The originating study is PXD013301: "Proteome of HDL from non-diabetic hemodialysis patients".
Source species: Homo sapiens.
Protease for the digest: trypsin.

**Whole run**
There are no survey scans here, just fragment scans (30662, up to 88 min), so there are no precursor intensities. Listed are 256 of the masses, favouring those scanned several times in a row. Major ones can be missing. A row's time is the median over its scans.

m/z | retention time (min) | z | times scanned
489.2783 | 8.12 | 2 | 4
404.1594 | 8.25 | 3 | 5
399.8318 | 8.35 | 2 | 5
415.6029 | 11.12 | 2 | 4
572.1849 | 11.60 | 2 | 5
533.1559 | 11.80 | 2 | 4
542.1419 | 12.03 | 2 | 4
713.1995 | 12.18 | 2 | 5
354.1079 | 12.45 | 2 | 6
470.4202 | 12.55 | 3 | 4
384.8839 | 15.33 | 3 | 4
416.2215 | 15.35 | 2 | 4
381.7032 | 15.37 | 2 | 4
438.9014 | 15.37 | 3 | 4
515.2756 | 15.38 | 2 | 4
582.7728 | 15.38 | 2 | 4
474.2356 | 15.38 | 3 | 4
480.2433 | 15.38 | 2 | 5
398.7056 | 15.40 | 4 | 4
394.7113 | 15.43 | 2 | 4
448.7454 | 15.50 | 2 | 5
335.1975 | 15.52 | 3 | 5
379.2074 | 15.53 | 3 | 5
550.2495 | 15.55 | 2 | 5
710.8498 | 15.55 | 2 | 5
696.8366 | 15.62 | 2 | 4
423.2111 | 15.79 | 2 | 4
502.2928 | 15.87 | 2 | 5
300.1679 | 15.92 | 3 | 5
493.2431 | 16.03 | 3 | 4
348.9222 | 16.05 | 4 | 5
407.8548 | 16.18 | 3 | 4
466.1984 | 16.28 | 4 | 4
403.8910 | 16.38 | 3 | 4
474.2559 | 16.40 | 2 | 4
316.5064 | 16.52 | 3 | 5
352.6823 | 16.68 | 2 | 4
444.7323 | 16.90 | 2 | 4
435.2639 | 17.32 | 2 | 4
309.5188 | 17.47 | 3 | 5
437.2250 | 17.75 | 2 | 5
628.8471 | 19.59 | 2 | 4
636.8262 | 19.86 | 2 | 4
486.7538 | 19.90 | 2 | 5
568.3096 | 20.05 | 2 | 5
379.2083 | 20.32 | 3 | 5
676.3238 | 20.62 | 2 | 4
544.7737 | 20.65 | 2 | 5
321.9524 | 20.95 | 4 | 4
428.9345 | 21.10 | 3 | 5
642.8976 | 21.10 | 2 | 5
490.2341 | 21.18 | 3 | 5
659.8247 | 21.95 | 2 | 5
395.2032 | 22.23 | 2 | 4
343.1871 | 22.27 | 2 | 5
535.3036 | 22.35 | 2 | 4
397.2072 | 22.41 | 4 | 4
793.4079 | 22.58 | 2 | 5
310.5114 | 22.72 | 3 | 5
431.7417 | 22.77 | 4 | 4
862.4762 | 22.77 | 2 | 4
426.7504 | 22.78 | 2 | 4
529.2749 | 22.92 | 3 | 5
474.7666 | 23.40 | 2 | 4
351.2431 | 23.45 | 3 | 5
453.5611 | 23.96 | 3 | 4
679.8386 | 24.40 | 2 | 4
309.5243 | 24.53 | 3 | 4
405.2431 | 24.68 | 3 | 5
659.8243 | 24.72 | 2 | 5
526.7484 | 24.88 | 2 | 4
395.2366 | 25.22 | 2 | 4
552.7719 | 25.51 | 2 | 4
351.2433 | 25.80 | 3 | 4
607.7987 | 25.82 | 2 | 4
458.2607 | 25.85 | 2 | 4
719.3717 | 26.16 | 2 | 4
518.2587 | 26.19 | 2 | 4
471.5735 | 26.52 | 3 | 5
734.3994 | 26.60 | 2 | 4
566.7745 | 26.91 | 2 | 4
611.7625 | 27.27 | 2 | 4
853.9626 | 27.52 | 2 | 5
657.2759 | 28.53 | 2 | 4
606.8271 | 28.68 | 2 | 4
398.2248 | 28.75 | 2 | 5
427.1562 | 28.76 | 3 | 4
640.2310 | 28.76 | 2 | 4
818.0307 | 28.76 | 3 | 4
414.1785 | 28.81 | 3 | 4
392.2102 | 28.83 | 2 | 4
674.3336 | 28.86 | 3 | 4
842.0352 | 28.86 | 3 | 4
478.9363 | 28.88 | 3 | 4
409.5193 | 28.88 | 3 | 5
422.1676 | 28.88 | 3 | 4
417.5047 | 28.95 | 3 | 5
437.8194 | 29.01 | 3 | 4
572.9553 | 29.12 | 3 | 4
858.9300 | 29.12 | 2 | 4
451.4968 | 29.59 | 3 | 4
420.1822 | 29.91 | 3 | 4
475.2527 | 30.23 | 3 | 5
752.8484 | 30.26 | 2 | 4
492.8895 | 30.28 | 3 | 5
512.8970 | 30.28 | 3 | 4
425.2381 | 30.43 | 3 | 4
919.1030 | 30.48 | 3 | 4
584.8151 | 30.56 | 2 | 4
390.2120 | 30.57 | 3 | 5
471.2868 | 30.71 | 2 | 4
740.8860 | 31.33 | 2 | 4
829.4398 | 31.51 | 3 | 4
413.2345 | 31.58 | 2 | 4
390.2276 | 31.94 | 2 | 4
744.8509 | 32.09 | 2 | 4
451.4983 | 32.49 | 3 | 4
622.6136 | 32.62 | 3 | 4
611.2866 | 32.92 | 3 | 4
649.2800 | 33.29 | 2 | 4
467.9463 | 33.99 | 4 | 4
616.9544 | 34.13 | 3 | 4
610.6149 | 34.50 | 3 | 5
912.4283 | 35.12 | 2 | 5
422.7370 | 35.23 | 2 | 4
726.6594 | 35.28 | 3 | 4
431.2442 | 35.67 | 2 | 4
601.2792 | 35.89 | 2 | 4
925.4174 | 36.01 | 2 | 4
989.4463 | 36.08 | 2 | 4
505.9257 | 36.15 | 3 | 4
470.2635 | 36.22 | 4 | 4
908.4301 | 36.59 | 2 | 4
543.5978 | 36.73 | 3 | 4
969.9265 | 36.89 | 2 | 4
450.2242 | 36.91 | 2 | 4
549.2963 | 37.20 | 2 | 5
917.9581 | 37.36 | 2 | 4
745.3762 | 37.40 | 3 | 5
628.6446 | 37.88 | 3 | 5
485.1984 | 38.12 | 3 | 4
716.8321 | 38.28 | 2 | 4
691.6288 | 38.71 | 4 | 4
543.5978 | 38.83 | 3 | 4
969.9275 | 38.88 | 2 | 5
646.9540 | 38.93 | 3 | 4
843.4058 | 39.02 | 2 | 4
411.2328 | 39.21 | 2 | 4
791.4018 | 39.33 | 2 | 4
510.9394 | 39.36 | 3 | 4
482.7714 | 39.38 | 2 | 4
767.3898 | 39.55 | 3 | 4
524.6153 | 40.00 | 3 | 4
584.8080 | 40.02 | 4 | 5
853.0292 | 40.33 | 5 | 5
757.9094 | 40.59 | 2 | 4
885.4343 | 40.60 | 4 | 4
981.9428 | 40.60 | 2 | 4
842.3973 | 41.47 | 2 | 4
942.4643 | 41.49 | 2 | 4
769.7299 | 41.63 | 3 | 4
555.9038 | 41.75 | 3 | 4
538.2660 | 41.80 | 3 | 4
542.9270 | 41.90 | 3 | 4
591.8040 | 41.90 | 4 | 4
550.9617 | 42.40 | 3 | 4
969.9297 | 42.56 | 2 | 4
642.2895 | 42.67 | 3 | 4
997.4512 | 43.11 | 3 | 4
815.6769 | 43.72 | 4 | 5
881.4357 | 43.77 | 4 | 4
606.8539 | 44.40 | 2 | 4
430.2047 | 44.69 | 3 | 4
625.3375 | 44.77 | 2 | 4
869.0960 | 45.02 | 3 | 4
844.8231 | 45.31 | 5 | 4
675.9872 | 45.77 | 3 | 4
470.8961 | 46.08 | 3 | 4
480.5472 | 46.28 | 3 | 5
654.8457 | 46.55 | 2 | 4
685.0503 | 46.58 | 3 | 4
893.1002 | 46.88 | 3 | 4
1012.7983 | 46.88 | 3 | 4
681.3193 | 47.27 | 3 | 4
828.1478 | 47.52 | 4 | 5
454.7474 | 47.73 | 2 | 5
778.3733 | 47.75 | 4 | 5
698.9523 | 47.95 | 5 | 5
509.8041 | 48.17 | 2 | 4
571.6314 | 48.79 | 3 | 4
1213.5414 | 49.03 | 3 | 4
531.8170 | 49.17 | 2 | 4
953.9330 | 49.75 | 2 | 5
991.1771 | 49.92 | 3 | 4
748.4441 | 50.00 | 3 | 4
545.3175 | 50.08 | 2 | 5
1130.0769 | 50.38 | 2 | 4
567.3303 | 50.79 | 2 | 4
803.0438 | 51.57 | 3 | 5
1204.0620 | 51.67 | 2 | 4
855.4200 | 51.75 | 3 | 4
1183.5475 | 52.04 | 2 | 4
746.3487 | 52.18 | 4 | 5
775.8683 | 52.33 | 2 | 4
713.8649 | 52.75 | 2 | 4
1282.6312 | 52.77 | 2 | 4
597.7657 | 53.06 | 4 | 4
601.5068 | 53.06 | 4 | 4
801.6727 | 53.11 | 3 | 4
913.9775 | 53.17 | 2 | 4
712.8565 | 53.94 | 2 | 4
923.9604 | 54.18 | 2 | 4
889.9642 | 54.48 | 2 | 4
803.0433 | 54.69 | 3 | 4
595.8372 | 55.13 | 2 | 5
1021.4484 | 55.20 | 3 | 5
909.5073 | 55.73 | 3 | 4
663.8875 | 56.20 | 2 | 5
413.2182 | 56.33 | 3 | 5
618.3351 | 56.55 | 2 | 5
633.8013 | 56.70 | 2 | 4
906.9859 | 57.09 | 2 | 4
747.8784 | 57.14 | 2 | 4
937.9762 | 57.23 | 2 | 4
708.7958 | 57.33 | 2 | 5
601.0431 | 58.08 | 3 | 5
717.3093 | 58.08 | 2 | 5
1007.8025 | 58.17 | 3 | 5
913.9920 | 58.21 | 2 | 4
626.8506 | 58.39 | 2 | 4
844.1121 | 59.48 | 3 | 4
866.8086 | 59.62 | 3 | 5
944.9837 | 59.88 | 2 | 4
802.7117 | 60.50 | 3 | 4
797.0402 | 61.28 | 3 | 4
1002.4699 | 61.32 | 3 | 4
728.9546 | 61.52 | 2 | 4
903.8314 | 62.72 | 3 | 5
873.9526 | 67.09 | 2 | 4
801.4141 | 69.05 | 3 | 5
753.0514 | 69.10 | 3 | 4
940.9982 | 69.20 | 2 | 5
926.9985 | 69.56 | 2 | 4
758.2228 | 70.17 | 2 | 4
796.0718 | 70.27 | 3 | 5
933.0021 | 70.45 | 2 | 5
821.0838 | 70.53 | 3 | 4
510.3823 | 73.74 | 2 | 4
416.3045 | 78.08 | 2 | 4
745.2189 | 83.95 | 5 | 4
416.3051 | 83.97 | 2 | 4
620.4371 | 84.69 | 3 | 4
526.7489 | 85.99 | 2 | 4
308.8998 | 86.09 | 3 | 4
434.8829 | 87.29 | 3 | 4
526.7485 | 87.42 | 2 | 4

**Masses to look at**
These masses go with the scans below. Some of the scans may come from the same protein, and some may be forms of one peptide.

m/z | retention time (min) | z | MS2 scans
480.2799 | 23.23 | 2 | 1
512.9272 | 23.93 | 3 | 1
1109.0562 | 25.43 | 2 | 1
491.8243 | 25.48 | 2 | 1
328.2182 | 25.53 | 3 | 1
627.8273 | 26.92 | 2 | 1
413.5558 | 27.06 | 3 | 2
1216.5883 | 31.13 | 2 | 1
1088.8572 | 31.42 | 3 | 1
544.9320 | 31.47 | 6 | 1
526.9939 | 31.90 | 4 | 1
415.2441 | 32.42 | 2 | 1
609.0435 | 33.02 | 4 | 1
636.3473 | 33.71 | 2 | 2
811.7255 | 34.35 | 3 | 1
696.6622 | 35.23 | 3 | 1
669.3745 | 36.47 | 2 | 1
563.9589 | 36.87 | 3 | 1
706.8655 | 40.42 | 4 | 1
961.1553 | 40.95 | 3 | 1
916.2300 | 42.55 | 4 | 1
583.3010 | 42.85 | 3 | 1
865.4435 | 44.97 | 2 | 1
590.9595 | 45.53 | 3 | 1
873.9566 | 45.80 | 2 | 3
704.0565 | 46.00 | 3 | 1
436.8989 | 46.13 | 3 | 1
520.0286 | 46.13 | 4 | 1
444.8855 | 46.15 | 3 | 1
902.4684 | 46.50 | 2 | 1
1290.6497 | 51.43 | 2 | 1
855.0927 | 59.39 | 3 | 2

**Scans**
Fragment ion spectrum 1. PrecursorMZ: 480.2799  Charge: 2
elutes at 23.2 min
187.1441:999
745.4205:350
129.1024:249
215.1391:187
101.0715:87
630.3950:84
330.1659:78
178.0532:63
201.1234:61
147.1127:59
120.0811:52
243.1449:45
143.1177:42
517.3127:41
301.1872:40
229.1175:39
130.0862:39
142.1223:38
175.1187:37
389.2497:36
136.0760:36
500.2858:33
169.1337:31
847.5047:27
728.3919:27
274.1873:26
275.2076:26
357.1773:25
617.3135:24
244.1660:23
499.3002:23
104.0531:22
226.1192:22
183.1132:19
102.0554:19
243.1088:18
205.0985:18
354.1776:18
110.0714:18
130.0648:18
Likeliest peptide: TLDIQNKK (near certain)
Source protein: Apolipoprotein B-100 (APOB, P04114)
Fragment ions:
ion	m/z
y1	147.1127
y2	275.2076
y3	389.2497
y4	517.3127
y5	630.3950
y6	745.4205
b2	215.1391
b3	330.1659
y1-H2O	129.1024
y1-NH3	130.0862
y4-H2O	499.3002
y4-NH3	500.2858
y6-NH3	728.3919
a2	187.1441
int LD-CO	201.1234
int LD	229.1175
int QN	243.1088
int NK	243.1449
int DIQ	357.1773
imm Q	101.0715

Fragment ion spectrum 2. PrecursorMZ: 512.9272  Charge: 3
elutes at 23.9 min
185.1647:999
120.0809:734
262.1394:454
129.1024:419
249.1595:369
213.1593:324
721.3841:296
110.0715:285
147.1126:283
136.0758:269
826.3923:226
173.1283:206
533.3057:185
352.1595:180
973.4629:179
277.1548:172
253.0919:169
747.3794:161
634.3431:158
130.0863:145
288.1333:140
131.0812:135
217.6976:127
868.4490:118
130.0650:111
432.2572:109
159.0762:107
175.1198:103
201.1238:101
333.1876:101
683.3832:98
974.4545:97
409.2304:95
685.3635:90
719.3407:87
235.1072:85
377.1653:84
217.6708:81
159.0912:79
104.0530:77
Likeliest peptide: VLVDHFGYTKDDK (near certain)
Source protein: Apolipoprotein B-100 (APOB, P04114)
Fragment ions:
ion	m/z
y1	147.1126
y2	262.1394
y3	377.1653
y7	826.3923
y8	973.4629
b2	213.1593
y1-H2O	129.1024
y1-NH3	130.0863
a2	185.1647
int DH	253.0919
int VDH	352.1595
imm H	110.0715
imm F	120.0809
imm Y	136.0758

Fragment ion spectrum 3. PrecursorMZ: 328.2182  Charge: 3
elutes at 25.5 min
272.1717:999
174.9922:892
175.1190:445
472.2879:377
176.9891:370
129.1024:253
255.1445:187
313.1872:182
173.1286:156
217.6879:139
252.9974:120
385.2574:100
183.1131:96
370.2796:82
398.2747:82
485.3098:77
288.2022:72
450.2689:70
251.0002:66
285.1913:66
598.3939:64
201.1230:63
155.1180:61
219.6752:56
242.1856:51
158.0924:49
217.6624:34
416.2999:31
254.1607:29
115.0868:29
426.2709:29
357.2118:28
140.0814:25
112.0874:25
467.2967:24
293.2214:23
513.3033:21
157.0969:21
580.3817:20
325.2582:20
Likeliest peptide: IKGVISIPR (near certain)
Source protein: Apolipoprotein B-100 (APOB, P04114)
Fragment ions:
ion	m/z
y1	175.1190
y2	272.1717
y3	385.2574
y4	472.2879
b2	242.1856
b4	398.2747
b6	598.3939
y1-NH3	158.0924
y2-H2O	254.1607
y2-NH3	255.1445
y8-H2O(2+)	426.2709
b6-H2O	580.3817
a4	370.2796
int GV-CO	129.1024
int GV	157.0969
int IS-CO	173.1286
int IS-H2O	183.1131
int IS	201.1230
int KGV	285.1913
int GVIS	357.2118
imm R-NH3	112.0874

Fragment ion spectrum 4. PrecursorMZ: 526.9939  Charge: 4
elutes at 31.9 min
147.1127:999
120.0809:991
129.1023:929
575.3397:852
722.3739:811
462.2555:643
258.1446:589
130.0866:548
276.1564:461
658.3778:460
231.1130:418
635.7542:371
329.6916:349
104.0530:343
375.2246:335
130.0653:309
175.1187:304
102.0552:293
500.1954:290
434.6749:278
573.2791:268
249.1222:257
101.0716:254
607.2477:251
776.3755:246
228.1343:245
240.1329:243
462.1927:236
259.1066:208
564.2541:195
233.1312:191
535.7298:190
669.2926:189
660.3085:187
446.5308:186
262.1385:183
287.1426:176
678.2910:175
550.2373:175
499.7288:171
Likeliest peptide: DDKHEQDMVN(+0.98)GIM(+15.99)LSVEK (very likely)
Source protein: Apolipoprotein B-100 (APOB, P04114)
Fragment ions:
ion	m/z
y1	147.1127
y2	276.1564
y3	375.2246
y4	462.2555
y5	575.3397
y6	722.3739
b7(2+)	434.6749
b8(2+)	500.1954
b10(2+)	607.2477
b11(2+)	635.7542
y1-H2O	129.1023
y1-NH3	130.0866
y2-H2O	258.1446
y6-CH4SO	658.3778
imm Q	101.0716
imm E	102.0552
imm M	104.0530

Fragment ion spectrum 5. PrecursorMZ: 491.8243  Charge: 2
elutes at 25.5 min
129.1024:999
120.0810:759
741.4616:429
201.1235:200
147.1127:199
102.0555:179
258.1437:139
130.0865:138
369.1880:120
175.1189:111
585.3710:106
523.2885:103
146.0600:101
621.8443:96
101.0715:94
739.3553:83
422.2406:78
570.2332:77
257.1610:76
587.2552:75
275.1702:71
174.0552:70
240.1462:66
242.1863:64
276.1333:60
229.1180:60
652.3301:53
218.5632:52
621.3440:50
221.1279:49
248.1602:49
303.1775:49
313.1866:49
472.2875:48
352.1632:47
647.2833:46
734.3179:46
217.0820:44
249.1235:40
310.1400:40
The same neutral mass as scan 3, in a different charge state and at about the same time. Shared peaks include scan 3's b2, y1 and y4.
Likeliest peptide: IKGVISIPR (very likely)
Source protein: Apolipoprotein B-100 (APOB, P04114)
Fragment ions:
ion	m/z
y1	175.1189
y4	472.2875
y5	585.3710
y7	741.4616
b2	242.1863

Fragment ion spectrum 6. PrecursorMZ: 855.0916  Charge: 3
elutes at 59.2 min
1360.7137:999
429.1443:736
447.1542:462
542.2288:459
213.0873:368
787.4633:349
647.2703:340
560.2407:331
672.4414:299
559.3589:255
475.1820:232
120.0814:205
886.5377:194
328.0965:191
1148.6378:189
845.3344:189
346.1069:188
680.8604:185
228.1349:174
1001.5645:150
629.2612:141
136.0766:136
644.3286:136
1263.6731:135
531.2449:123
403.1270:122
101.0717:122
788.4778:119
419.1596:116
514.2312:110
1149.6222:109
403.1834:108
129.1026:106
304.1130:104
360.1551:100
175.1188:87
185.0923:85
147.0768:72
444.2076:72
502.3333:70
Likeliest peptide: (-17.03)-QSM(+15.99)TLSSEVQIPDFDVDLGTILR (near certain)
Source protein: Apolipoprotein B-100 (APOB, P04114)
Fragment ions:
ion	m/z
y1	175.1188
y4	502.3333
y5	559.3589
y6	672.4414
y7	787.4633
y8	886.5377
y9	1001.5645
y10	1148.6378
y11	1263.6731
y12	1360.7137
y12(2+)	680.8604
b3	346.1069
b4	447.1542
b5	560.2407
b6	647.2703
b3-H2O	328.0965
b4-H2O	429.1443
b5-H2O	542.2288
b6-H2O	629.2612
b8-H2O	845.3344
a4	419.1596
int PD-CO	185.0923
int PD	213.0873
int VQ	228.1349
int SSE	304.1130
int PDF	360.1551
int SSEV	403.1834
int SEVQ	444.2076
int PDFD	475.1820
imm Q	101.0717
imm F	120.0814

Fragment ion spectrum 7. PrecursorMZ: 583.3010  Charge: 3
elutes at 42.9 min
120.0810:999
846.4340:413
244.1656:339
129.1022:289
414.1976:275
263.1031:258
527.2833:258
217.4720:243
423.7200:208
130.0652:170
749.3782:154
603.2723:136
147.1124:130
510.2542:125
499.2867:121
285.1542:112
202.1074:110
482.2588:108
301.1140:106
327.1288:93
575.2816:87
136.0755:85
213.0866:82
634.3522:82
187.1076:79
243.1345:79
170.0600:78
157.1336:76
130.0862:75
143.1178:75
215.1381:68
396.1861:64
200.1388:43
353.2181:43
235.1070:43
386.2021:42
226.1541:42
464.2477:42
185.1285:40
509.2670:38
Likeliest peptide: IEGNLIFDPN(+0.98)NYLPK (very likely); IEGNLIFDPNN(+0.98)YLPK (long shot)
The doubt is over which residue is modified.
Source protein: Apolipoprotein B-100 (APOB, P04114)
Fragment ions, assuming the first:
ion	m/z
y1	147.1124
y2	244.1656
y5	634.3522
y6	749.3782
y7	846.4340
y7(2+)	423.7200
b2	243.1345
b4	414.1976
b5	527.2833
y1-H2O	129.1022
y1-NH3	130.0862
y2-H2O	226.1541
b4-H2O	396.1861
b5-H2O	509.2670
b5-NH3	510.2542
a2	215.1381
a4	386.2021
a5	499.2867
int DP	213.0866
int FD-CO	235.1070
int FD	263.1031
int GNL	285.1542
int EGN	301.1140
int PN(+0.98)N	327.1288
int PN(+0.98)NYL	603.2723
imm F	120.0810
imm Y	136.0755

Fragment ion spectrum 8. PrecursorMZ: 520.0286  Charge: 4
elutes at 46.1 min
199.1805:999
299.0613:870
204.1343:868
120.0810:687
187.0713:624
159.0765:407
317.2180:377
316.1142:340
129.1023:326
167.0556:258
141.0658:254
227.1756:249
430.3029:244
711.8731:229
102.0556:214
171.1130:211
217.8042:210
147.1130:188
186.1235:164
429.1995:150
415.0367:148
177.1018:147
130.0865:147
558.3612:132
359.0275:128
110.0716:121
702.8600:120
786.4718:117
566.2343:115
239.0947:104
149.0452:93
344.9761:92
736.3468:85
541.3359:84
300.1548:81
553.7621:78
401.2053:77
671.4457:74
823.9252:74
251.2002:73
Likeliest peptide: no reliable match

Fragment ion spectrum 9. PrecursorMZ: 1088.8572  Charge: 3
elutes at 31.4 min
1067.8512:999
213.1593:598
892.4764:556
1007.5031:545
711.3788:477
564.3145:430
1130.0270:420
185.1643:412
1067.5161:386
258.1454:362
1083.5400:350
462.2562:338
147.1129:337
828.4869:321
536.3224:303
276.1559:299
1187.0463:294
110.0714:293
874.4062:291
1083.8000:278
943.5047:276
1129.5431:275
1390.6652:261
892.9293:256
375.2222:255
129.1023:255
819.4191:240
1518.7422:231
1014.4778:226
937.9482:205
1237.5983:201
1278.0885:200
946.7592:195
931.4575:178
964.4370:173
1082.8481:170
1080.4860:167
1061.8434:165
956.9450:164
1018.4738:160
Relative to scan 4, this peptide measures about 1159.60 Da heavier. Recurring here: that scan's y1, y2, y3 and y4. Moved by the same mass, divided by the ion's charge: scan 4's b7(2+) to 1014.4778 (b17(2+) here), b10(2+) to 1187.0463 (b20(2+) here).
Likeliest peptide: VLVDHFGYTKDDKHEQDMVN(+0.98)GIM(+15.99)LSVEK (near certain)
Source protein: Apolipoprotein B-100 (APOB, P04114)
Fragment ions:
ion	m/z
y1	147.1129
y2	276.1559
y3	375.2222
y4	462.2562
y8	892.4764
y9	1007.5031
y11	1237.5983
y16(2+)	937.9482
b2	213.1593
b5	564.3145
b6	711.3788
b8	931.4575
b12	1390.6652
b13	1518.7422
b15(2+)	892.9293
b16(2+)	956.9450
b17(2+)	1014.4778
b19(2+)	1129.5431
b20(2+)	1187.0463
y1-H2O	129.1023
y2-H2O	258.1454
y9-CH4SO	943.5047
b14-H2O(2+)	819.4191
a2	185.1643
p-CH4SO(3+)	1067.5161
p-H2O(3+)	1082.8481
imm H	110.0714
p-CH4SO(3+) isotope	1067.8512

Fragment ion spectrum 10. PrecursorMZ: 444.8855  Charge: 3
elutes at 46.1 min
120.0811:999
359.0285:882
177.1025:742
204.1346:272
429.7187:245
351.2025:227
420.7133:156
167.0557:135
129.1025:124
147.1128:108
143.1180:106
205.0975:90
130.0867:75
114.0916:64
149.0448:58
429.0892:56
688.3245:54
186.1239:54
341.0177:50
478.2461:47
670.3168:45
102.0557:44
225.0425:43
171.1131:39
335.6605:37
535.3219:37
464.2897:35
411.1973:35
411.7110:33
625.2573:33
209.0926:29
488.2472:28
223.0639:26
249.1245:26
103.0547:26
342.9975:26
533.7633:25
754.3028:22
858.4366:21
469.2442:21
Likeliest peptide: GFEPTLEALFGK and an aluminium ion in place of three protons (+23.958 Da), position not fixed by the fragments (very likely)
Source protein: Apolipoprotein B-100 (APOB, P04114)
Fragment ions:
ion	m/z
y1	147.1128
y2	204.1346
y3	351.2025
y4	464.2897
y5	535.3219
y6	688.3245
b2	205.0975
y1-H2O	129.1025
y1-NH3	130.0867
y2-H2O	186.1239
y6-H2O	670.3168
y6-H2O(2+)	335.6605
a2	177.1025
imm E	102.0557
imm F	120.0811

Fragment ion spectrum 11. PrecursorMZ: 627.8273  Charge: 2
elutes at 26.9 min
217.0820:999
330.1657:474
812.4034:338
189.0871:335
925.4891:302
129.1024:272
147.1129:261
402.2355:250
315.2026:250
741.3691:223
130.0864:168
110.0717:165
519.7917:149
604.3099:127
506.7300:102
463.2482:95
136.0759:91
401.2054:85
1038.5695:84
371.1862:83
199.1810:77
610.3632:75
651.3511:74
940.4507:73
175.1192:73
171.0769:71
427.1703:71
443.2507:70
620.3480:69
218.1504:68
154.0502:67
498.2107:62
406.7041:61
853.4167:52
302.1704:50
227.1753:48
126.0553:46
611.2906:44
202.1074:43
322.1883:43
Likeliest peptide: SEILAHW(+15.99)SPAK (very likely)
Source protein: Apolipoprotein B-100 (APOB, P04114)
Fragment ions:
ion	m/z
y1	147.1129
y2	218.1504
y3	315.2026
y4	402.2355
y5	604.3099
y6	741.3691
y6(2+)	371.1862
y7	812.4034
y7(2+)	406.7041
y8	925.4891
y8(2+)	463.2482
y9	1038.5695
y9(2+)	519.7917
b2	217.0820
b3	330.1657
b4	443.2507
b6	651.3511
b7	853.4167
b8	940.4507
y1-H2O	129.1024
y1-NH3	130.0864
a2	189.0871
a3	302.1704
int IL-CO	199.1810
int IL	227.1753
int LAH	322.1883
int HW(+15.99)S	427.1703
int AHW(+15.99)S	498.2107
imm H	110.0717

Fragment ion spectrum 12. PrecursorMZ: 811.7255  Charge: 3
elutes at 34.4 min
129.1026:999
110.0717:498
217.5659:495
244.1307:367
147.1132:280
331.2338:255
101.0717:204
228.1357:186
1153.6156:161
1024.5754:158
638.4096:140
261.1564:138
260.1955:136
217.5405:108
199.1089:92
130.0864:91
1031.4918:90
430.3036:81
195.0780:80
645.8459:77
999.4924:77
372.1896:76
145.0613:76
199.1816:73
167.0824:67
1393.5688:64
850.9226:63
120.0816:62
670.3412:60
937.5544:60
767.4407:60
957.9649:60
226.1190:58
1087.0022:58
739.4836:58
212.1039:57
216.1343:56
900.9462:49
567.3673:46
Likeliest peptide: SGVQM(+15.99)NTN(+0.98)FFHESGLEAHVALK (toss-up); SGVQM(+15.99)N(+0.98)TNFFHESGLEAHVALK (long shot); SGVQM(+15.99)NTNFFHESGLEAHVALK at M+1 (long shot)
Source protein: Apolipoprotein B-100 (APOB, P04114)
Fragment ions, assuming the first:
ion	m/z
y1	147.1132
y2	260.1955
y3	331.2338
y4	430.3036
y5	567.3673
y6	638.4096
y7	767.4407
y9	937.5544
y10	1024.5754
y11	1153.6156
y12(2+)	645.8459
y16(2+)	900.9462
y17(2+)	957.9649
y18(2+)	1031.4918
b2	145.0613
b3	244.1307
b4	372.1896
y1-H2O	129.1026
y1-NH3	130.0864
y18-CH4SO(2+)	999.4924
y19-NH3(2+)	1087.0022
b3-H2O	226.1190
a3	216.1343
int VQ	228.1357
imm Q	101.0717
imm H	110.0717
imm F	120.0816

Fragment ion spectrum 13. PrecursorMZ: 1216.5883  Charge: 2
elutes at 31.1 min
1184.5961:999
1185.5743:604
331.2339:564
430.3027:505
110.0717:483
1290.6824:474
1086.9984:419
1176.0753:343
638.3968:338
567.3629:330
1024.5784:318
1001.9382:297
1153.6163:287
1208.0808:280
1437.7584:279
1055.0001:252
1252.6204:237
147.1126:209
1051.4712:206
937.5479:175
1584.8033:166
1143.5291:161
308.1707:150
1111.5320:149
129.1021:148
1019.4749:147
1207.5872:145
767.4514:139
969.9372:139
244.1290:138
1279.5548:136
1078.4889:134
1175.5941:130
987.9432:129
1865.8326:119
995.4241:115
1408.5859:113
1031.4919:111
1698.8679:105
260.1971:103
Likeliest peptide: SGVQM(+15.99)NTNFFHESGLEAHVALK (near certain)
Source protein: Apolipoprotein B-100 (APOB, P04114)
Fragment ions:
ion	m/z
y1	147.1126
y2	260.1971
y3	331.2339
y4	430.3027
y5	567.3629
y6	638.3968
y7	767.4514
y9	937.5479
y10	1024.5784
y11	1153.6163
y12	1290.6824
y13	1437.7584
y14	1584.8033
y15	1698.8679
b3	244.1290
b9	995.4241
b11	1279.5548
b12	1408.5859
b17	1865.8326
b18(2+)	1001.9382
b19(2+)	1051.4712
b20(2+)	1086.9984
b21(2+)	1143.5291
y1-H2O	129.1021
b20-NH3(2+)	1078.4889
p-H2O(2+)	1207.5872
p-NH3(2+)	1208.0808
int AHV	308.1707
imm H	110.0717

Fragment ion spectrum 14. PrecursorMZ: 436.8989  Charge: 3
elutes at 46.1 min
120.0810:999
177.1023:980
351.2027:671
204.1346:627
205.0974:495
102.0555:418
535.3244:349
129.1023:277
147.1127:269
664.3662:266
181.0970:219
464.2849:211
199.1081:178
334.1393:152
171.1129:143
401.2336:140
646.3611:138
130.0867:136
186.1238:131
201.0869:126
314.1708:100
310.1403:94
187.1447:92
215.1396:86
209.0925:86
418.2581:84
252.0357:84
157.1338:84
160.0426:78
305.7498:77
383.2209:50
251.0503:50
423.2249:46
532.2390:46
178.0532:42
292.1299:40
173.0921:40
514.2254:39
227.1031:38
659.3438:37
Against scan 10, the neutral mass is about 23.96 Da lighter. Recurring here: scan 10's b2, y1, y2, y3, y4 and y5. Moved by the same mass: that scan's y6 to 664.3662.
Likeliest peptide: GFEPTLEALFGK (near certain)
Source protein: Apolipoprotein B-100 (APOB, P04114)
Fragment ions:
ion	m/z
y1	147.1127
y2	204.1346
y3	351.2027
y4	464.2849
y5	535.3244
y6	664.3662
b2	205.0974
b3	334.1393
b5	532.2390
y1-H2O	129.1023
y1-NH3	130.0867
y2-H2O	186.1238
y6-H2O	646.3611
b5-H2O	514.2254
a2	177.1023
int PT-CO	171.1129
int EA-CO	173.0921
int PT-H2O	181.0970
int TL-CO	187.1447
int PT	199.1081
int EA	201.0869
int EP-H2O	209.0925
int TL	215.1396
int EP	227.1031
int LEA	314.1708
imm E	102.0555
imm F	120.0810

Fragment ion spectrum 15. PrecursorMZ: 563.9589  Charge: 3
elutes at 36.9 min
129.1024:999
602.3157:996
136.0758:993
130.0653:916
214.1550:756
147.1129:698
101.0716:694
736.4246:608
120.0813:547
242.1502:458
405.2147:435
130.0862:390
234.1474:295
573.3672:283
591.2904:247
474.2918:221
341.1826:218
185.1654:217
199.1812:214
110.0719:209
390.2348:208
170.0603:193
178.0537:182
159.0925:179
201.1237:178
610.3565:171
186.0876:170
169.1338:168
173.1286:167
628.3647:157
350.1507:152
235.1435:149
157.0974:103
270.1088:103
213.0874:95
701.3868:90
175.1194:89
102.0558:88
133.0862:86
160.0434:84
Likeliest peptide: (+57.02)-ALYWVNGQVPDGVSK (likely)
Source protein: Apolipoprotein B-100 (APOB, P04114), if the peptide is right
Fragment ions:
ion	m/z
y1	147.1129
y2	234.1474
y4	390.2348
y6	602.3157
y7	701.3868
b2	242.1502
b3	405.2147
b4	591.2904
y1-H2O	129.1024
y1-NH3	130.0862
a1	101.0716
a2	214.1550
int GV	157.0974
int GQ	186.0876
int PD	213.0874
int PDG	270.1088
int YW	350.1507
imm Y	136.0758
imm W	159.0925

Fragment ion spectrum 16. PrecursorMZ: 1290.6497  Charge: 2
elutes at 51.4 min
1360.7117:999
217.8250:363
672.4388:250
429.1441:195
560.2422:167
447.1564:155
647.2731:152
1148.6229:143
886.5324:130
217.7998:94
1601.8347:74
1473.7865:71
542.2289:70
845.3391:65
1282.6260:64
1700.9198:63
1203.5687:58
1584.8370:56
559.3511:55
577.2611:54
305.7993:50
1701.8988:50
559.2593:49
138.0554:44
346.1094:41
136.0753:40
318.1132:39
Relative to scan 6, the neutral mass is about 17.03 Da heavier. Recurring here: scan 6's y5, y6, y8, y10 and y12. Shifted by that mass: scan 6's b5 to 577.2611.
Likeliest peptide: QSM(+15.99)TLSSEVQIPDFDVDLGTILR (very likely)
Source protein: Apolipoprotein B-100 (APOB, P04114)
Fragment ions:
ion	m/z
y5	559.3511
y6	672.4388
y8	886.5324
y10	1148.6229
y12	1360.7117
y13	1473.7865
y14	1601.8347
y15	1700.9198
b5	577.2611
y14-NH3	1584.8370
b3-NH3	346.1094
b4-NH3	447.1564
b5-H2O	559.2593
b5-NH3	560.2422
b6-NH3	647.2731
b11-NH3	1203.5687

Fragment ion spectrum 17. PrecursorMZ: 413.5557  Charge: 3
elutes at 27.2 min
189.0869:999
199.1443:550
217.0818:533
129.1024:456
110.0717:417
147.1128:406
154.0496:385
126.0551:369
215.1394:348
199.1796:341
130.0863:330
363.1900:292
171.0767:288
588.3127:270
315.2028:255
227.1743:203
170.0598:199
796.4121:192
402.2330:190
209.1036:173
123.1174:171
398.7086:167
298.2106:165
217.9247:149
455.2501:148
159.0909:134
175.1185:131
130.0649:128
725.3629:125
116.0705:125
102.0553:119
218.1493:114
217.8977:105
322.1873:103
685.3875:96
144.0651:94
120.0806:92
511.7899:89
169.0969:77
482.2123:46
Relative to scan 11, this peptide measures about 15.99 Da lighter. Shared peaks include scan 11's b2, y1, y2, y3 and y4. Moved by the same mass, divided by the ion's charge: scan 11's y5 to 588.3127, y6(2+) to 363.1900, y7 to 796.4121, y7(2+) to 398.7086, y8(2+) to 455.2501.
Likeliest peptide: SEILAHWSPAK (near certain)
Source protein: Apolipoprotein B-100 (APOB, P04114)
Fragment ions:
ion	m/z
y1	147.1128
y2	218.1493
y3	315.2028
y4	402.2330
y5	588.3127
y6(2+)	363.1900
y7	796.4121
y7(2+)	398.7086
y8(2+)	455.2501
y9(2+)	511.7899
b2	217.0818
y1-H2O	129.1024
y1-NH3	130.0863
a2	189.0869
int PA	169.0969
int IL-CO	199.1796
int AH	209.1036
int IL	227.1743
int ILA	298.2106
int LAH	322.1873
int AHWS	482.2123
imm E	102.0553
imm H	110.0717
imm W	159.0909

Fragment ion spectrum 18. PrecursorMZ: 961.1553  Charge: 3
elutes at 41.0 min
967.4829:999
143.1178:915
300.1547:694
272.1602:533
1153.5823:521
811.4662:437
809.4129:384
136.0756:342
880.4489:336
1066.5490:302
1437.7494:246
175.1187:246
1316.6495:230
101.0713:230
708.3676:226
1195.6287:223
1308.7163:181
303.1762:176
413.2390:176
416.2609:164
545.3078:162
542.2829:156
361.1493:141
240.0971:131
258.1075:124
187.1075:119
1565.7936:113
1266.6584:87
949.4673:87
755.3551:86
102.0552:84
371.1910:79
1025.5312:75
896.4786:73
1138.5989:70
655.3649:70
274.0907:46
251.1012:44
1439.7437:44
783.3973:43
Likeliest peptide: (+57.02)-LELELRPTGEIEQYSVSATYELQR (toss-up); LE(+57.02)LELRPTGEIEQYSVSATYELQR (long shot)
The doubt is over which residue is modified.
Source protein: Apolipoprotein B-100 (APOB, P04114), if the peptide is right
Fragment ions, assuming the first:
ion	m/z
y1	175.1187
y2	303.1762
y3	416.2609
y4	545.3078
y5	708.3676
y6	809.4129
y7	880.4489
y8	967.4829
y9	1066.5490
y10	1153.5823
y11	1316.6495
b2	300.1547
b3	413.2390
b4	542.2829
b5	655.3649
b6	811.4662
b10	1195.6287
b11	1308.7163
b12	1437.7494
y8-H2O	949.4673
a1	143.1178
a2	272.1602
int SV	187.1075
int EQ-H2O	240.0971
int YS	251.1012
int EQ	258.1075
int IEQ	371.1910
imm Q	101.0713
imm E	102.0552
imm Y	136.0756

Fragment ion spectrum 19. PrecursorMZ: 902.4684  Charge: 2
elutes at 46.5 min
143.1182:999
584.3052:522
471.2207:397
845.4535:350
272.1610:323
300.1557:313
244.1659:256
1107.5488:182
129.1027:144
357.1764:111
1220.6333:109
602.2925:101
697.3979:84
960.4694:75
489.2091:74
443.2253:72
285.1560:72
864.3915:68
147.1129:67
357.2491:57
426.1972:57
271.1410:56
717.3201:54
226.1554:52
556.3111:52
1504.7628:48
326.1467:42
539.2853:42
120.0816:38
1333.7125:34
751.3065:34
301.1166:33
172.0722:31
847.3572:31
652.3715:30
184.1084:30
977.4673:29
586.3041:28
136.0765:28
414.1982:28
Likeliest peptide: (+57.02)-IEGNLIFDPNNYLPK (likely)
Source protein: Apolipoprotein B-100 (APOB, P04114), if the peptide is right
Fragment ions:
ion	m/z
y1	147.1129
y2	244.1659
y3	357.2491
y7	845.4535
y9	1107.5488
y10	1220.6333
y11	1333.7125
b2	300.1557
b3	357.1764
b4	471.2207
b5	584.3052
y1-H2O	129.1027
y2-H2O	226.1554
a1	143.1182
a2	272.1610
a4	443.2253
a5	556.3111
int GN	172.0722
int GNL	285.1560
int EGN	301.1166
int PNN	326.1467
int EGNL	414.1982
int PNNY	489.2091
int PNNYL	602.2925
imm F	120.0816
imm Y	136.0765

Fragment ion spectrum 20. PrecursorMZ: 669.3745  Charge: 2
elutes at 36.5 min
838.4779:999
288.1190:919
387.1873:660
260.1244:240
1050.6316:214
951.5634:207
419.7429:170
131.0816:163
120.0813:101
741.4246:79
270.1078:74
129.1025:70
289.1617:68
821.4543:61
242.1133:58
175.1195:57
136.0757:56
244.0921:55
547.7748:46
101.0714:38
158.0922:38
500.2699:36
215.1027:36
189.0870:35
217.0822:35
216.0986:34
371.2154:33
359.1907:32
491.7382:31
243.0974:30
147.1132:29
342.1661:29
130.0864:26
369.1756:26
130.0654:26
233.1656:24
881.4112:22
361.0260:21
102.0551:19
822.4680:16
Likeliest peptide: TE(+57.02)VIPPLIENR (toss-up); (+57.02)-TEVIPPLIENR (long shot)
The doubt is over which residue is modified.
Source protein: Apolipoprotein B-100 (APOB, P04114), if the peptide is right
Fragment ions, assuming the first:
ion	m/z
y1	175.1195
y2	289.1617
y6	741.4246
y6(2+)	371.2154
y7	838.4779
y7(2+)	419.7429
y8	951.5634
y9	1050.6316
b2	288.1190
b3	387.1873
b4	500.2699
y1-NH3	158.0922
y7-NH3	821.4543
b2-H2O	270.1078
b3-H2O	369.1756
a2	260.1244
a3	359.1907
int EN-CO	216.0986
int EN	244.0921
imm E	102.0551

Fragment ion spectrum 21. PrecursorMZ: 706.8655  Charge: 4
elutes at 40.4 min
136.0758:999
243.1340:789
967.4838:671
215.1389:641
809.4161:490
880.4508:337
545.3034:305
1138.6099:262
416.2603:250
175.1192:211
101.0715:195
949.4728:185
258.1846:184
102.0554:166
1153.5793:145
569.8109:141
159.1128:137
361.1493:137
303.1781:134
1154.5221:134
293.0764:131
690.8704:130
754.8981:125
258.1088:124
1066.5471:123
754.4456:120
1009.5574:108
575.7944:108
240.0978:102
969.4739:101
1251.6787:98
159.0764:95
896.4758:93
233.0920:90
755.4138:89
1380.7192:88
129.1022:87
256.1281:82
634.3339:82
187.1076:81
Likeliest peptide: LELELRPTGEIEQYSVSATYELQR (near certain)
Source protein: Apolipoprotein B-100 (APOB, P04114)
Fragment ions:
ion	m/z
y1	175.1192
y2	303.1781
y3	416.2603
y4	545.3034
y6	809.4161
y7	880.4508
y8	967.4838
y9	1066.5471
y10	1153.5793
b2	243.1340
b6	754.4456
b9	1009.5574
b10	1138.6099
b10(2+)	569.8109
b11	1251.6787
b12	1380.7192
b12(2+)	690.8704
b13(2+)	754.8981
y8-H2O	949.4728
a2	215.1389
int TG	159.0764
int SV-CO	159.1128
int SV	187.1076
int EQ-H2O	240.0978
int PTG	256.1281
int EQ	258.1088
imm Q	101.0715
imm E	102.0554
imm Y	136.0758

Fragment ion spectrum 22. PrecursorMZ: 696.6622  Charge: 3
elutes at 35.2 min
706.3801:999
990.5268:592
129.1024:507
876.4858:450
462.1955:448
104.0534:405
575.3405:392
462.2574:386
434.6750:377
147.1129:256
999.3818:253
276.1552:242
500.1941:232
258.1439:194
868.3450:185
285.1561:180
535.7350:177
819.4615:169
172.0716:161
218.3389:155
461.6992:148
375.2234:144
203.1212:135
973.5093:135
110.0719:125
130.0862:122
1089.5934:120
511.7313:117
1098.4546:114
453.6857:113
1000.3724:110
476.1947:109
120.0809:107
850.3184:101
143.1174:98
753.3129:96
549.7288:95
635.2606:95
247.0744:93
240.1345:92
Relative to scan 4, the neutral mass is about 16.98 Da lighter. The peaks in common include that scan's b7(2+), b8(2+), y1, y2, y3, y4 and y5.
Likeliest peptide: DDKHEQDMVNGIMLSVEK (near certain)
Source protein: Apolipoprotein B-100 (APOB, P04114)
Fragment ions:
ion	m/z
y1	147.1129
y2	276.1552
y3	375.2234
y4	462.2574
y5	575.3405
y6	706.3801
y7	819.4615
y8	876.4858
y9	990.5268
y10	1089.5934
b6	753.3129
b7	868.3450
b7(2+)	434.6750
b8	999.3818
b8(2+)	500.1941
b9	1098.4546
b9(2+)	549.7288
b11(2+)	635.2606
y1-H2O	129.1024
y1-NH3	130.0862
y2-H2O	258.1439
y9-NH3	973.5093
int NG	172.0716
int DM	247.0744
int NGI	285.1561
imm M	104.0534
imm H	110.0719

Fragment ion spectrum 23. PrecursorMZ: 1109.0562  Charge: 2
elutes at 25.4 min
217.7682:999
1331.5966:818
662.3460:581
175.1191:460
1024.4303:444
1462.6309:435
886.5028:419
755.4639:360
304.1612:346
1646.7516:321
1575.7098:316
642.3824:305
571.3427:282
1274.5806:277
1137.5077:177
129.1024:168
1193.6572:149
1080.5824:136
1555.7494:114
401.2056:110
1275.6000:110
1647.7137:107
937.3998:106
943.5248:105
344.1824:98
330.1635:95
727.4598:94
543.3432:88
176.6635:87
Likeliest peptide: KITEVALMGHLSC(+57.02)DTKEER (near certain)
Source protein: Apolipoprotein B-100 (APOB, P04114)
Fragment ions:
ion	m/z
y1	175.1191
y2	304.1612
y5	662.3460
y7	937.3998
y8	1024.4303
y9	1137.5077
y10	1274.5806
y11	1331.5966
y12	1462.6309
y13	1575.7098
y14	1646.7516
b5	571.3427
b6	642.3824
b7	755.4639
b8	886.5028
b9	943.5248
b10	1080.5824
b11	1193.6572
b14	1555.7494
int TEV	330.1635
int ITE	344.1824

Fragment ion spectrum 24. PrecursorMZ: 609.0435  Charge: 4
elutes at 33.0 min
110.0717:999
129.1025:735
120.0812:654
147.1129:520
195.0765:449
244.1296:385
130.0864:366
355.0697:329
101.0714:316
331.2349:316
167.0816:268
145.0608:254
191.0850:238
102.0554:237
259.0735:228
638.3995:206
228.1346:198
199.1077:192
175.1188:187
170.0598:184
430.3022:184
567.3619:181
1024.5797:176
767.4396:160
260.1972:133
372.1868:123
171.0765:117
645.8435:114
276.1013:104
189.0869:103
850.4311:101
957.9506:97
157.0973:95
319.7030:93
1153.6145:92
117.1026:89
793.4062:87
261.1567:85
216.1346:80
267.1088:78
Compared with scan 13, the neutral mass is about 0.98 Da heavier. The peaks in common include that scan's y2, y3, y4, y5, y6, y7, y10 and y11.
Likeliest peptide: SGVQM(+15.99)NTN(+0.98)FFHESGLEAHVALK (likely); SGVQM(+15.99)N(+0.98)TNFFHESGLEAHVALK (long shot)
The doubt is over which residue is modified.
Source protein: Apolipoprotein B-100 (APOB, P04114), if the peptide is right
Fragment ions, assuming the first:
ion	m/z
y1	147.1129
y2	260.1972
y3	331.2349
y4	430.3022
y5	567.3619
y6	638.3995
y6(2+)	319.7030
y7	767.4396
y10	1024.5797
y11	1153.6145
y12(2+)	645.8435
y15(2+)	850.4311
b2	145.0608
b3	244.1296
b4	372.1868
y1-H2O	129.1025
y1-NH3	130.0864
a3	216.1346
int GV	157.0973
int VQ	228.1346
int HE	267.1088
int QM(+15.99)	276.1013
imm Q	101.0714
imm E	102.0554
imm H	110.0717
imm F	120.0812

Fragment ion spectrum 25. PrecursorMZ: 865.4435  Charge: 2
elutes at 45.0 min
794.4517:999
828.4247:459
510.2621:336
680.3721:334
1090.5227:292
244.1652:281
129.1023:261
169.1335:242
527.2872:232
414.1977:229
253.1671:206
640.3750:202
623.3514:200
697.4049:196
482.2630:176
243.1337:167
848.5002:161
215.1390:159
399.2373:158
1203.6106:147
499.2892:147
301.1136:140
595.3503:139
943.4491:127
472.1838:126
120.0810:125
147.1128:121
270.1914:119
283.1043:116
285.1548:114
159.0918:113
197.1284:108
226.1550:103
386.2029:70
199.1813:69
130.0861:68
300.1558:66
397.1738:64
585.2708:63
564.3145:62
Likeliest peptide: IEGNLIFDPN(-17.03)NYLPK (long shot); IEGNLIFDPNN(-17.03)YLPK (long shot)
The doubt is over which residue is modified.
Source protein: Apolipoprotein B-100 (APOB, P04114), if the peptide is right
Fragment ions, assuming the first:
ion	m/z
y1	147.1128
y2	244.1652
y7	828.4247
y8	943.4491
y9	1090.5227
y10	1203.6106
b2	243.1337
b3	300.1558
b4	414.1977
b5	527.2872
y1-H2O	129.1023
y1-NH3	130.0861
y2-H2O	226.1550
b4-NH3	397.1738
a2	215.1390
a4	386.2029
a5	499.2892
int EGN-H2O	283.1043
int GNL	285.1548
int EGN	301.1136
int PN(-17.03)NY	472.1838
int PN(-17.03)NYL	585.2708
imm F	120.0810

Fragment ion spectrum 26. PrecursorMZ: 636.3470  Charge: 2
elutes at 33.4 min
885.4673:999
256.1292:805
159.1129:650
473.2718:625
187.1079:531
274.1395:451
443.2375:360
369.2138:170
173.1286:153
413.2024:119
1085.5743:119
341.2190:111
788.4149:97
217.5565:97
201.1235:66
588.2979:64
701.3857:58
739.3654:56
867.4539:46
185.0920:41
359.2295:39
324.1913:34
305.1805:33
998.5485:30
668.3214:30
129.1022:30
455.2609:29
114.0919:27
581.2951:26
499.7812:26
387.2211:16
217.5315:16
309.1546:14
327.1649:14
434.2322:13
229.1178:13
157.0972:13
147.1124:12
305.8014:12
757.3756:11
Likeliest peptide: SVSLPSLDPASAK (near certain)
Source protein: Apolipoprotein B-100 (APOB, P04114)
Fragment ions:
ion	m/z
y1	147.1124
y3	305.1805
y5	473.2718
y6	588.2979
y7	701.3857
y8	788.4149
y9	885.4673
y9(2+)	443.2375
y10	998.5485
y10(2+)	499.7812
y11	1085.5743
b2	187.1079
b3	274.1395
b4	387.2211
y1-H2O	129.1022
y2-NH3	201.1235
y5-H2O	455.2609
y9-H2O	867.4539
y9-H2O(2+)	434.2322
b3-H2O	256.1292
b4-H2O	369.2138
a2	159.1129
a4	359.2295
int PS-CO	157.0972
int PS	185.0920
int LD	229.1178
int PASA	327.1649
int PSLD	413.2024
int PSLDPA	581.2951

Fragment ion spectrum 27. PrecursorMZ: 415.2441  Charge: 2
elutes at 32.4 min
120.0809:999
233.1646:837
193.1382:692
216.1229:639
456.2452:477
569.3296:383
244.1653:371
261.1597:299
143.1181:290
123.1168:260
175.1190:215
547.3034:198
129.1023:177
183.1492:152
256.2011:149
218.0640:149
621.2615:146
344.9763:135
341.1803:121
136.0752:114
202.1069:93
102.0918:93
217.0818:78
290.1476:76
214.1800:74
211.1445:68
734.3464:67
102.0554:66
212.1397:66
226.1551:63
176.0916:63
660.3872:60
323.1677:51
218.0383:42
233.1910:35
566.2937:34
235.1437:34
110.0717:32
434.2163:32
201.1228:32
Likeliest peptide: FIIPS(+27.99)PK (very likely)
Source protein: Apolipoprotein B-100 (APOB, P04114)
Fragment ions:
ion	m/z
y2	244.1653
y4	456.2452
y5	569.3296
b2	261.1597
y1-H2O	129.1023
y2-H2O	226.1551
y3-H2O	341.1803
a2	233.1646
int IP-CO	183.1492
int IP	211.1445
imm F	120.0809

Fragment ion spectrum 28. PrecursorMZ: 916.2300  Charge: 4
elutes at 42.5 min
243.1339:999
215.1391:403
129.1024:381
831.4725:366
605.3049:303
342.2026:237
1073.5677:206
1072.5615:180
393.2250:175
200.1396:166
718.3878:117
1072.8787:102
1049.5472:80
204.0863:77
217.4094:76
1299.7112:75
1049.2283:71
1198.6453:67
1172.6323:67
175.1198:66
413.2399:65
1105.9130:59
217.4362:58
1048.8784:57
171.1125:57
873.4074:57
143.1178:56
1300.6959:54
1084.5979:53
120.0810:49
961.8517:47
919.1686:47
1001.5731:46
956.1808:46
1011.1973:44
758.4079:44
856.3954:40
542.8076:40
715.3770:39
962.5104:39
Likeliest peptide: unknown

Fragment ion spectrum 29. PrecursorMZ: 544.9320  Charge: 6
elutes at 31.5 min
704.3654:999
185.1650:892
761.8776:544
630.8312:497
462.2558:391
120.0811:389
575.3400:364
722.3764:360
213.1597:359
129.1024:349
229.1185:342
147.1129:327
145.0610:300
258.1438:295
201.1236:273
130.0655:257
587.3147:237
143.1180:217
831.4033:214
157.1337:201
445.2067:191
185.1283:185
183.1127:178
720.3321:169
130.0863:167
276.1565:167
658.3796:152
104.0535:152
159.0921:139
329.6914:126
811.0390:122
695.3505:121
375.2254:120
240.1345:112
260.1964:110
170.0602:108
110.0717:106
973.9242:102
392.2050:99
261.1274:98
The same neutral mass as scan 9, at another charge and at about the same time. The peaks in common include that scan's b2, y1, y2, y3 and y4.
Likeliest peptide: VLVDHFGYTKDDKHEQDMVN(+0.98)GIM(+15.99)LSVEK (likely); VLVDHFGYTKDDKHEQ(+0.98)DMVNGIM(+15.99)LSVEK (long shot)
The doubt is over which residue is modified.
Source protein: Apolipoprotein B-100 (APOB, P04114)
Fragment ions, assuming the first:
ion	m/z
y1	147.1129
y2	276.1565
y3	375.2254
y4	462.2558
y5	575.3400
y6	722.3764
b2	213.1597
b18(3+)	720.3321
y1-H2O	129.1024
y1-NH3	130.0863
y2-H2O	258.1438
y6-CH4SO	658.3796
y6-H2O	704.3654
a2	185.1650
int LS-H2O	183.1127
int LS	201.1236
int VE	229.1185
int IM(+15.99)	261.1274
imm M	104.0535
imm H	110.0717
imm F	120.0811

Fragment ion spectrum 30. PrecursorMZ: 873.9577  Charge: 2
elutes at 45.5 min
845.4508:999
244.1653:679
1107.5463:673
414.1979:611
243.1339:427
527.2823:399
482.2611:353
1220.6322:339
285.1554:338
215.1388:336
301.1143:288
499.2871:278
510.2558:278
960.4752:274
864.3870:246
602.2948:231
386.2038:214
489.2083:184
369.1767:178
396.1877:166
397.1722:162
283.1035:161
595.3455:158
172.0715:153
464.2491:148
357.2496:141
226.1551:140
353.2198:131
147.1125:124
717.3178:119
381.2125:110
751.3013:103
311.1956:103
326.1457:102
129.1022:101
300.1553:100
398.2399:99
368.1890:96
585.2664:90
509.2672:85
Compared with scan 7, the neutral mass is about 0.98 Da lighter. Shared peaks include scan 7's b2, b4, b5, y1 and y2. Moved by the same mass: that scan's y7 to 845.4508.
Likeliest peptide: IEGNLIFDPNNYLPK (near certain)
Source protein: Apolipoprotein B-100 (APOB, P04114)
Fragment ions:
ion	m/z
y1	147.1125
y2	244.1653
y3	357.2496
y7	845.4508
y8	960.4752
y9	1107.5463
y10	1220.6322
b2	243.1339
b3	300.1553
b4	414.1979
b5	527.2823
y1-H2O	129.1022
y2-H2O	226.1551
b4-H2O	396.1877
b4-NH3	397.1722
b5-H2O	509.2672
b5-NH3	510.2558
a2	215.1388
a4	386.2038
a5	499.2871
int GN	172.0715
int EGN-H2O	283.1035
int GNL	285.1554
int EGN	301.1143
int PNN	326.1457
int GNLI	398.2399
int PNNY	489.2083
int PNNYL	602.2948

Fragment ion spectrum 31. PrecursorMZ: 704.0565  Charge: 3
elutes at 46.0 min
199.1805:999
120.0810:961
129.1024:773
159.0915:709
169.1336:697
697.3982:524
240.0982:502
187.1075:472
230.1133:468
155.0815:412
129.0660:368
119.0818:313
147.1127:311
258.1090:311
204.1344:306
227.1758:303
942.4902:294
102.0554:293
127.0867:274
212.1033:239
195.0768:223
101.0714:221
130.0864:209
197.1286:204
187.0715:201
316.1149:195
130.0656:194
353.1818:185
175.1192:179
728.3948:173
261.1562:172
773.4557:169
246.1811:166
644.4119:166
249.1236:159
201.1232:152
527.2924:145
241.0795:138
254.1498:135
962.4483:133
Likeliest peptide: ILGEELGFASLH(+57.02)DLQLLGK (long shot); ILGEELGFASLHD(+57.02)LQLLGK (long shot)
The doubt is over which residue is modified.
Source protein: Apolipoprotein B-100 (APOB, P04114), if the peptide is right
Fragment ions, assuming the first:
ion	m/z
y1	147.1127
y2	204.1344
y13(2+)	728.3948
y17(2+)	942.4902
b2	227.1758
y1-H2O	129.1024
y1-NH3	130.0864
y2-NH3	187.1075
a2	199.1805
int GEE	316.1149
imm Q	101.0714
imm E	102.0554
imm F	120.0810

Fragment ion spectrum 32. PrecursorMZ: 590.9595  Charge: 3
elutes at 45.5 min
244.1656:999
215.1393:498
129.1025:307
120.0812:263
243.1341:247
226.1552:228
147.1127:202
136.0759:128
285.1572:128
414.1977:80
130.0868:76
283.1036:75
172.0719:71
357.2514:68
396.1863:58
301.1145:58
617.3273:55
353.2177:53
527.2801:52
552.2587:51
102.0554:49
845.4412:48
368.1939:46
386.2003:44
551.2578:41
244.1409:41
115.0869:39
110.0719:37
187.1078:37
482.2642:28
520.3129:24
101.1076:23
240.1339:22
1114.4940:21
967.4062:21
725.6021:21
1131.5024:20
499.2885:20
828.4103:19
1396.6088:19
Relative to scan 30, this peptide measures about 23.96 Da heavier. Shared peaks include scan 30's b2, b4, b5, y1, y2 and y3. Shifted by that mass: scan 30's y9 to 1131.5024.
Likeliest peptide: IEGNLIFDPNNYLPK, carrying an aluminium ion in place of three protons (+23.958 Da) at an undetermined site (very likely)
Source protein: Apolipoprotein B-100 (APOB, P04114)
Fragment ions:
ion	m/z
y1	147.1127
y2	244.1656
y3	357.2514
y4	520.3129
y9	1131.5024
b2	243.1341
b4	414.1977
b5	527.2801
y1-H2O	129.1025
y1-NH3	130.0868
y2-H2O	226.1552
y5-NH3	617.3273
y8-NH3	967.4062
b4-H2O	396.1863
b12-H2O	1396.6088
a2	215.1393
a4	386.2003
a5	499.2885
int GN	172.0719
int EGN-H2O	283.1036
int GNL	285.1572
int EGN	301.1145
imm K	101.1076
imm E	102.0554
imm F	120.0812
imm Y	136.0759

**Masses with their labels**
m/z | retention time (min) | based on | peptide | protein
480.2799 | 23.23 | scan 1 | TLDIQNKK | APOB
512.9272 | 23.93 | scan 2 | VLVDHFGYTKDDK | APOB
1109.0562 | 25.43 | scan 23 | KITEVALMGHLSC(+57.02)DTKEER | APOB
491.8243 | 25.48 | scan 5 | IKGVISIPR | APOB
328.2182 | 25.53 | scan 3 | IKGVISIPR | APOB
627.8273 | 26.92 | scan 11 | SEILAHW(+15.99)SPAK | APOB
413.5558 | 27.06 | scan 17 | SEILAHWSPAK | APOB
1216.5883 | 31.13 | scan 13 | SGVQM(+15.99)NTNFFHESGLEAHVALK | APOB
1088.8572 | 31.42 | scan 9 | VLVDHFGYTKDDKHEQDMVN(+0.98)GIM(+15.99)LSVEK | APOB
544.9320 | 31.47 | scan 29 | VLVDHFGYTKDDKHEQDMVN(+0.98)GIM(+15.99)LSVEK (site uncertain) | APOB
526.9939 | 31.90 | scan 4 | DDKHEQDMVN(+0.98)GIM(+15.99)LSVEK | APOB
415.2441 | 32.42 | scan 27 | FIIPS(+27.99)PK | APOB
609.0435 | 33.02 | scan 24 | SGVQM(+15.99)NTN(+0.98)FFHESGLEAHVALK (uncertain) | APOB, if the peptide is right
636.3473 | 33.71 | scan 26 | SVSLPSLDPASAK | APOB
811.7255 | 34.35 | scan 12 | SGVQM(+15.99)NTN(+0.98)FFHESGLEAHVALK (modification uncertain) | APOB
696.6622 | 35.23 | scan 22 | DDKHEQDMVNGIMLSVEK | APOB
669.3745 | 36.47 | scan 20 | TE(+57.02)VIPPLIENR (uncertain) | APOB, if the peptide is right
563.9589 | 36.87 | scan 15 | (+57.02)-ALYWVNGQVPDGVSK (uncertain) | APOB, if the peptide is right
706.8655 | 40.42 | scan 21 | LELELRPTGEIEQYSVSATYELQR | APOB
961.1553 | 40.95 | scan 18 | (+57.02)-LELELRPTGEIEQYSVSATYELQR (uncertain) | APOB, if the peptide is right
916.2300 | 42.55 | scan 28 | unknown | -
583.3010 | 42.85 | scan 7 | IEGNLIFDPN(+0.98)NYLPK (site uncertain) | APOB
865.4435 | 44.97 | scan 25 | IEGNLIFDPN(-17.03)NYLPK (only a guess) | APOB, if the peptide is right
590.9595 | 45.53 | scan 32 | IEGNLIFDPNNYLPK and an aluminium ion in place of three protons (+23.958 Da), position not fixed by the fragments | APOB
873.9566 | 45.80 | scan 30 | IEGNLIFDPNNYLPK | APOB
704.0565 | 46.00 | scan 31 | ILGEELGFASLH(+57.02)DLQLLGK (only a guess) | APOB, if the peptide is right
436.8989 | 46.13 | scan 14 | GFEPTLEALFGK | APOB
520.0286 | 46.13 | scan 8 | unknown | -
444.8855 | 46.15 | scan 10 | GFEPTLEALFGK plus an aluminium ion in place of three protons (+23.958 Da), site not determined | APOB
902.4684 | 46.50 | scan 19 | (+57.02)-IEGNLIFDPNNYLPK (uncertain) | APOB, if the peptide is right
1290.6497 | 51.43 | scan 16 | QSM(+15.99)TLSSEVQIPDFDVDLGTILR | APOB
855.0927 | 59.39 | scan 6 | (-17.03)-QSM(+15.99)TLSSEVQIPDFDVDLGTILR | APOB

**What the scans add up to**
- Scans 1, 2, 3, 4, 5, 6, 7, 9, 10, 11, 12, 13, 14, 16, 17, 21, 22, 23, 26, 27, 29, 30 and 32: 14 peptides of Apolipoprotein B-100 (APOB, P04114). These scans cover residues 642-669, 696-707, 733-760, 897-918, 924-930, 1001-1024, 1056-1078, 1093-1118, 1120-1128 and 1135-1145 of its 4563 residues. Scans 15, 18, 19, 20, 24, 25 and 31 may belong here too.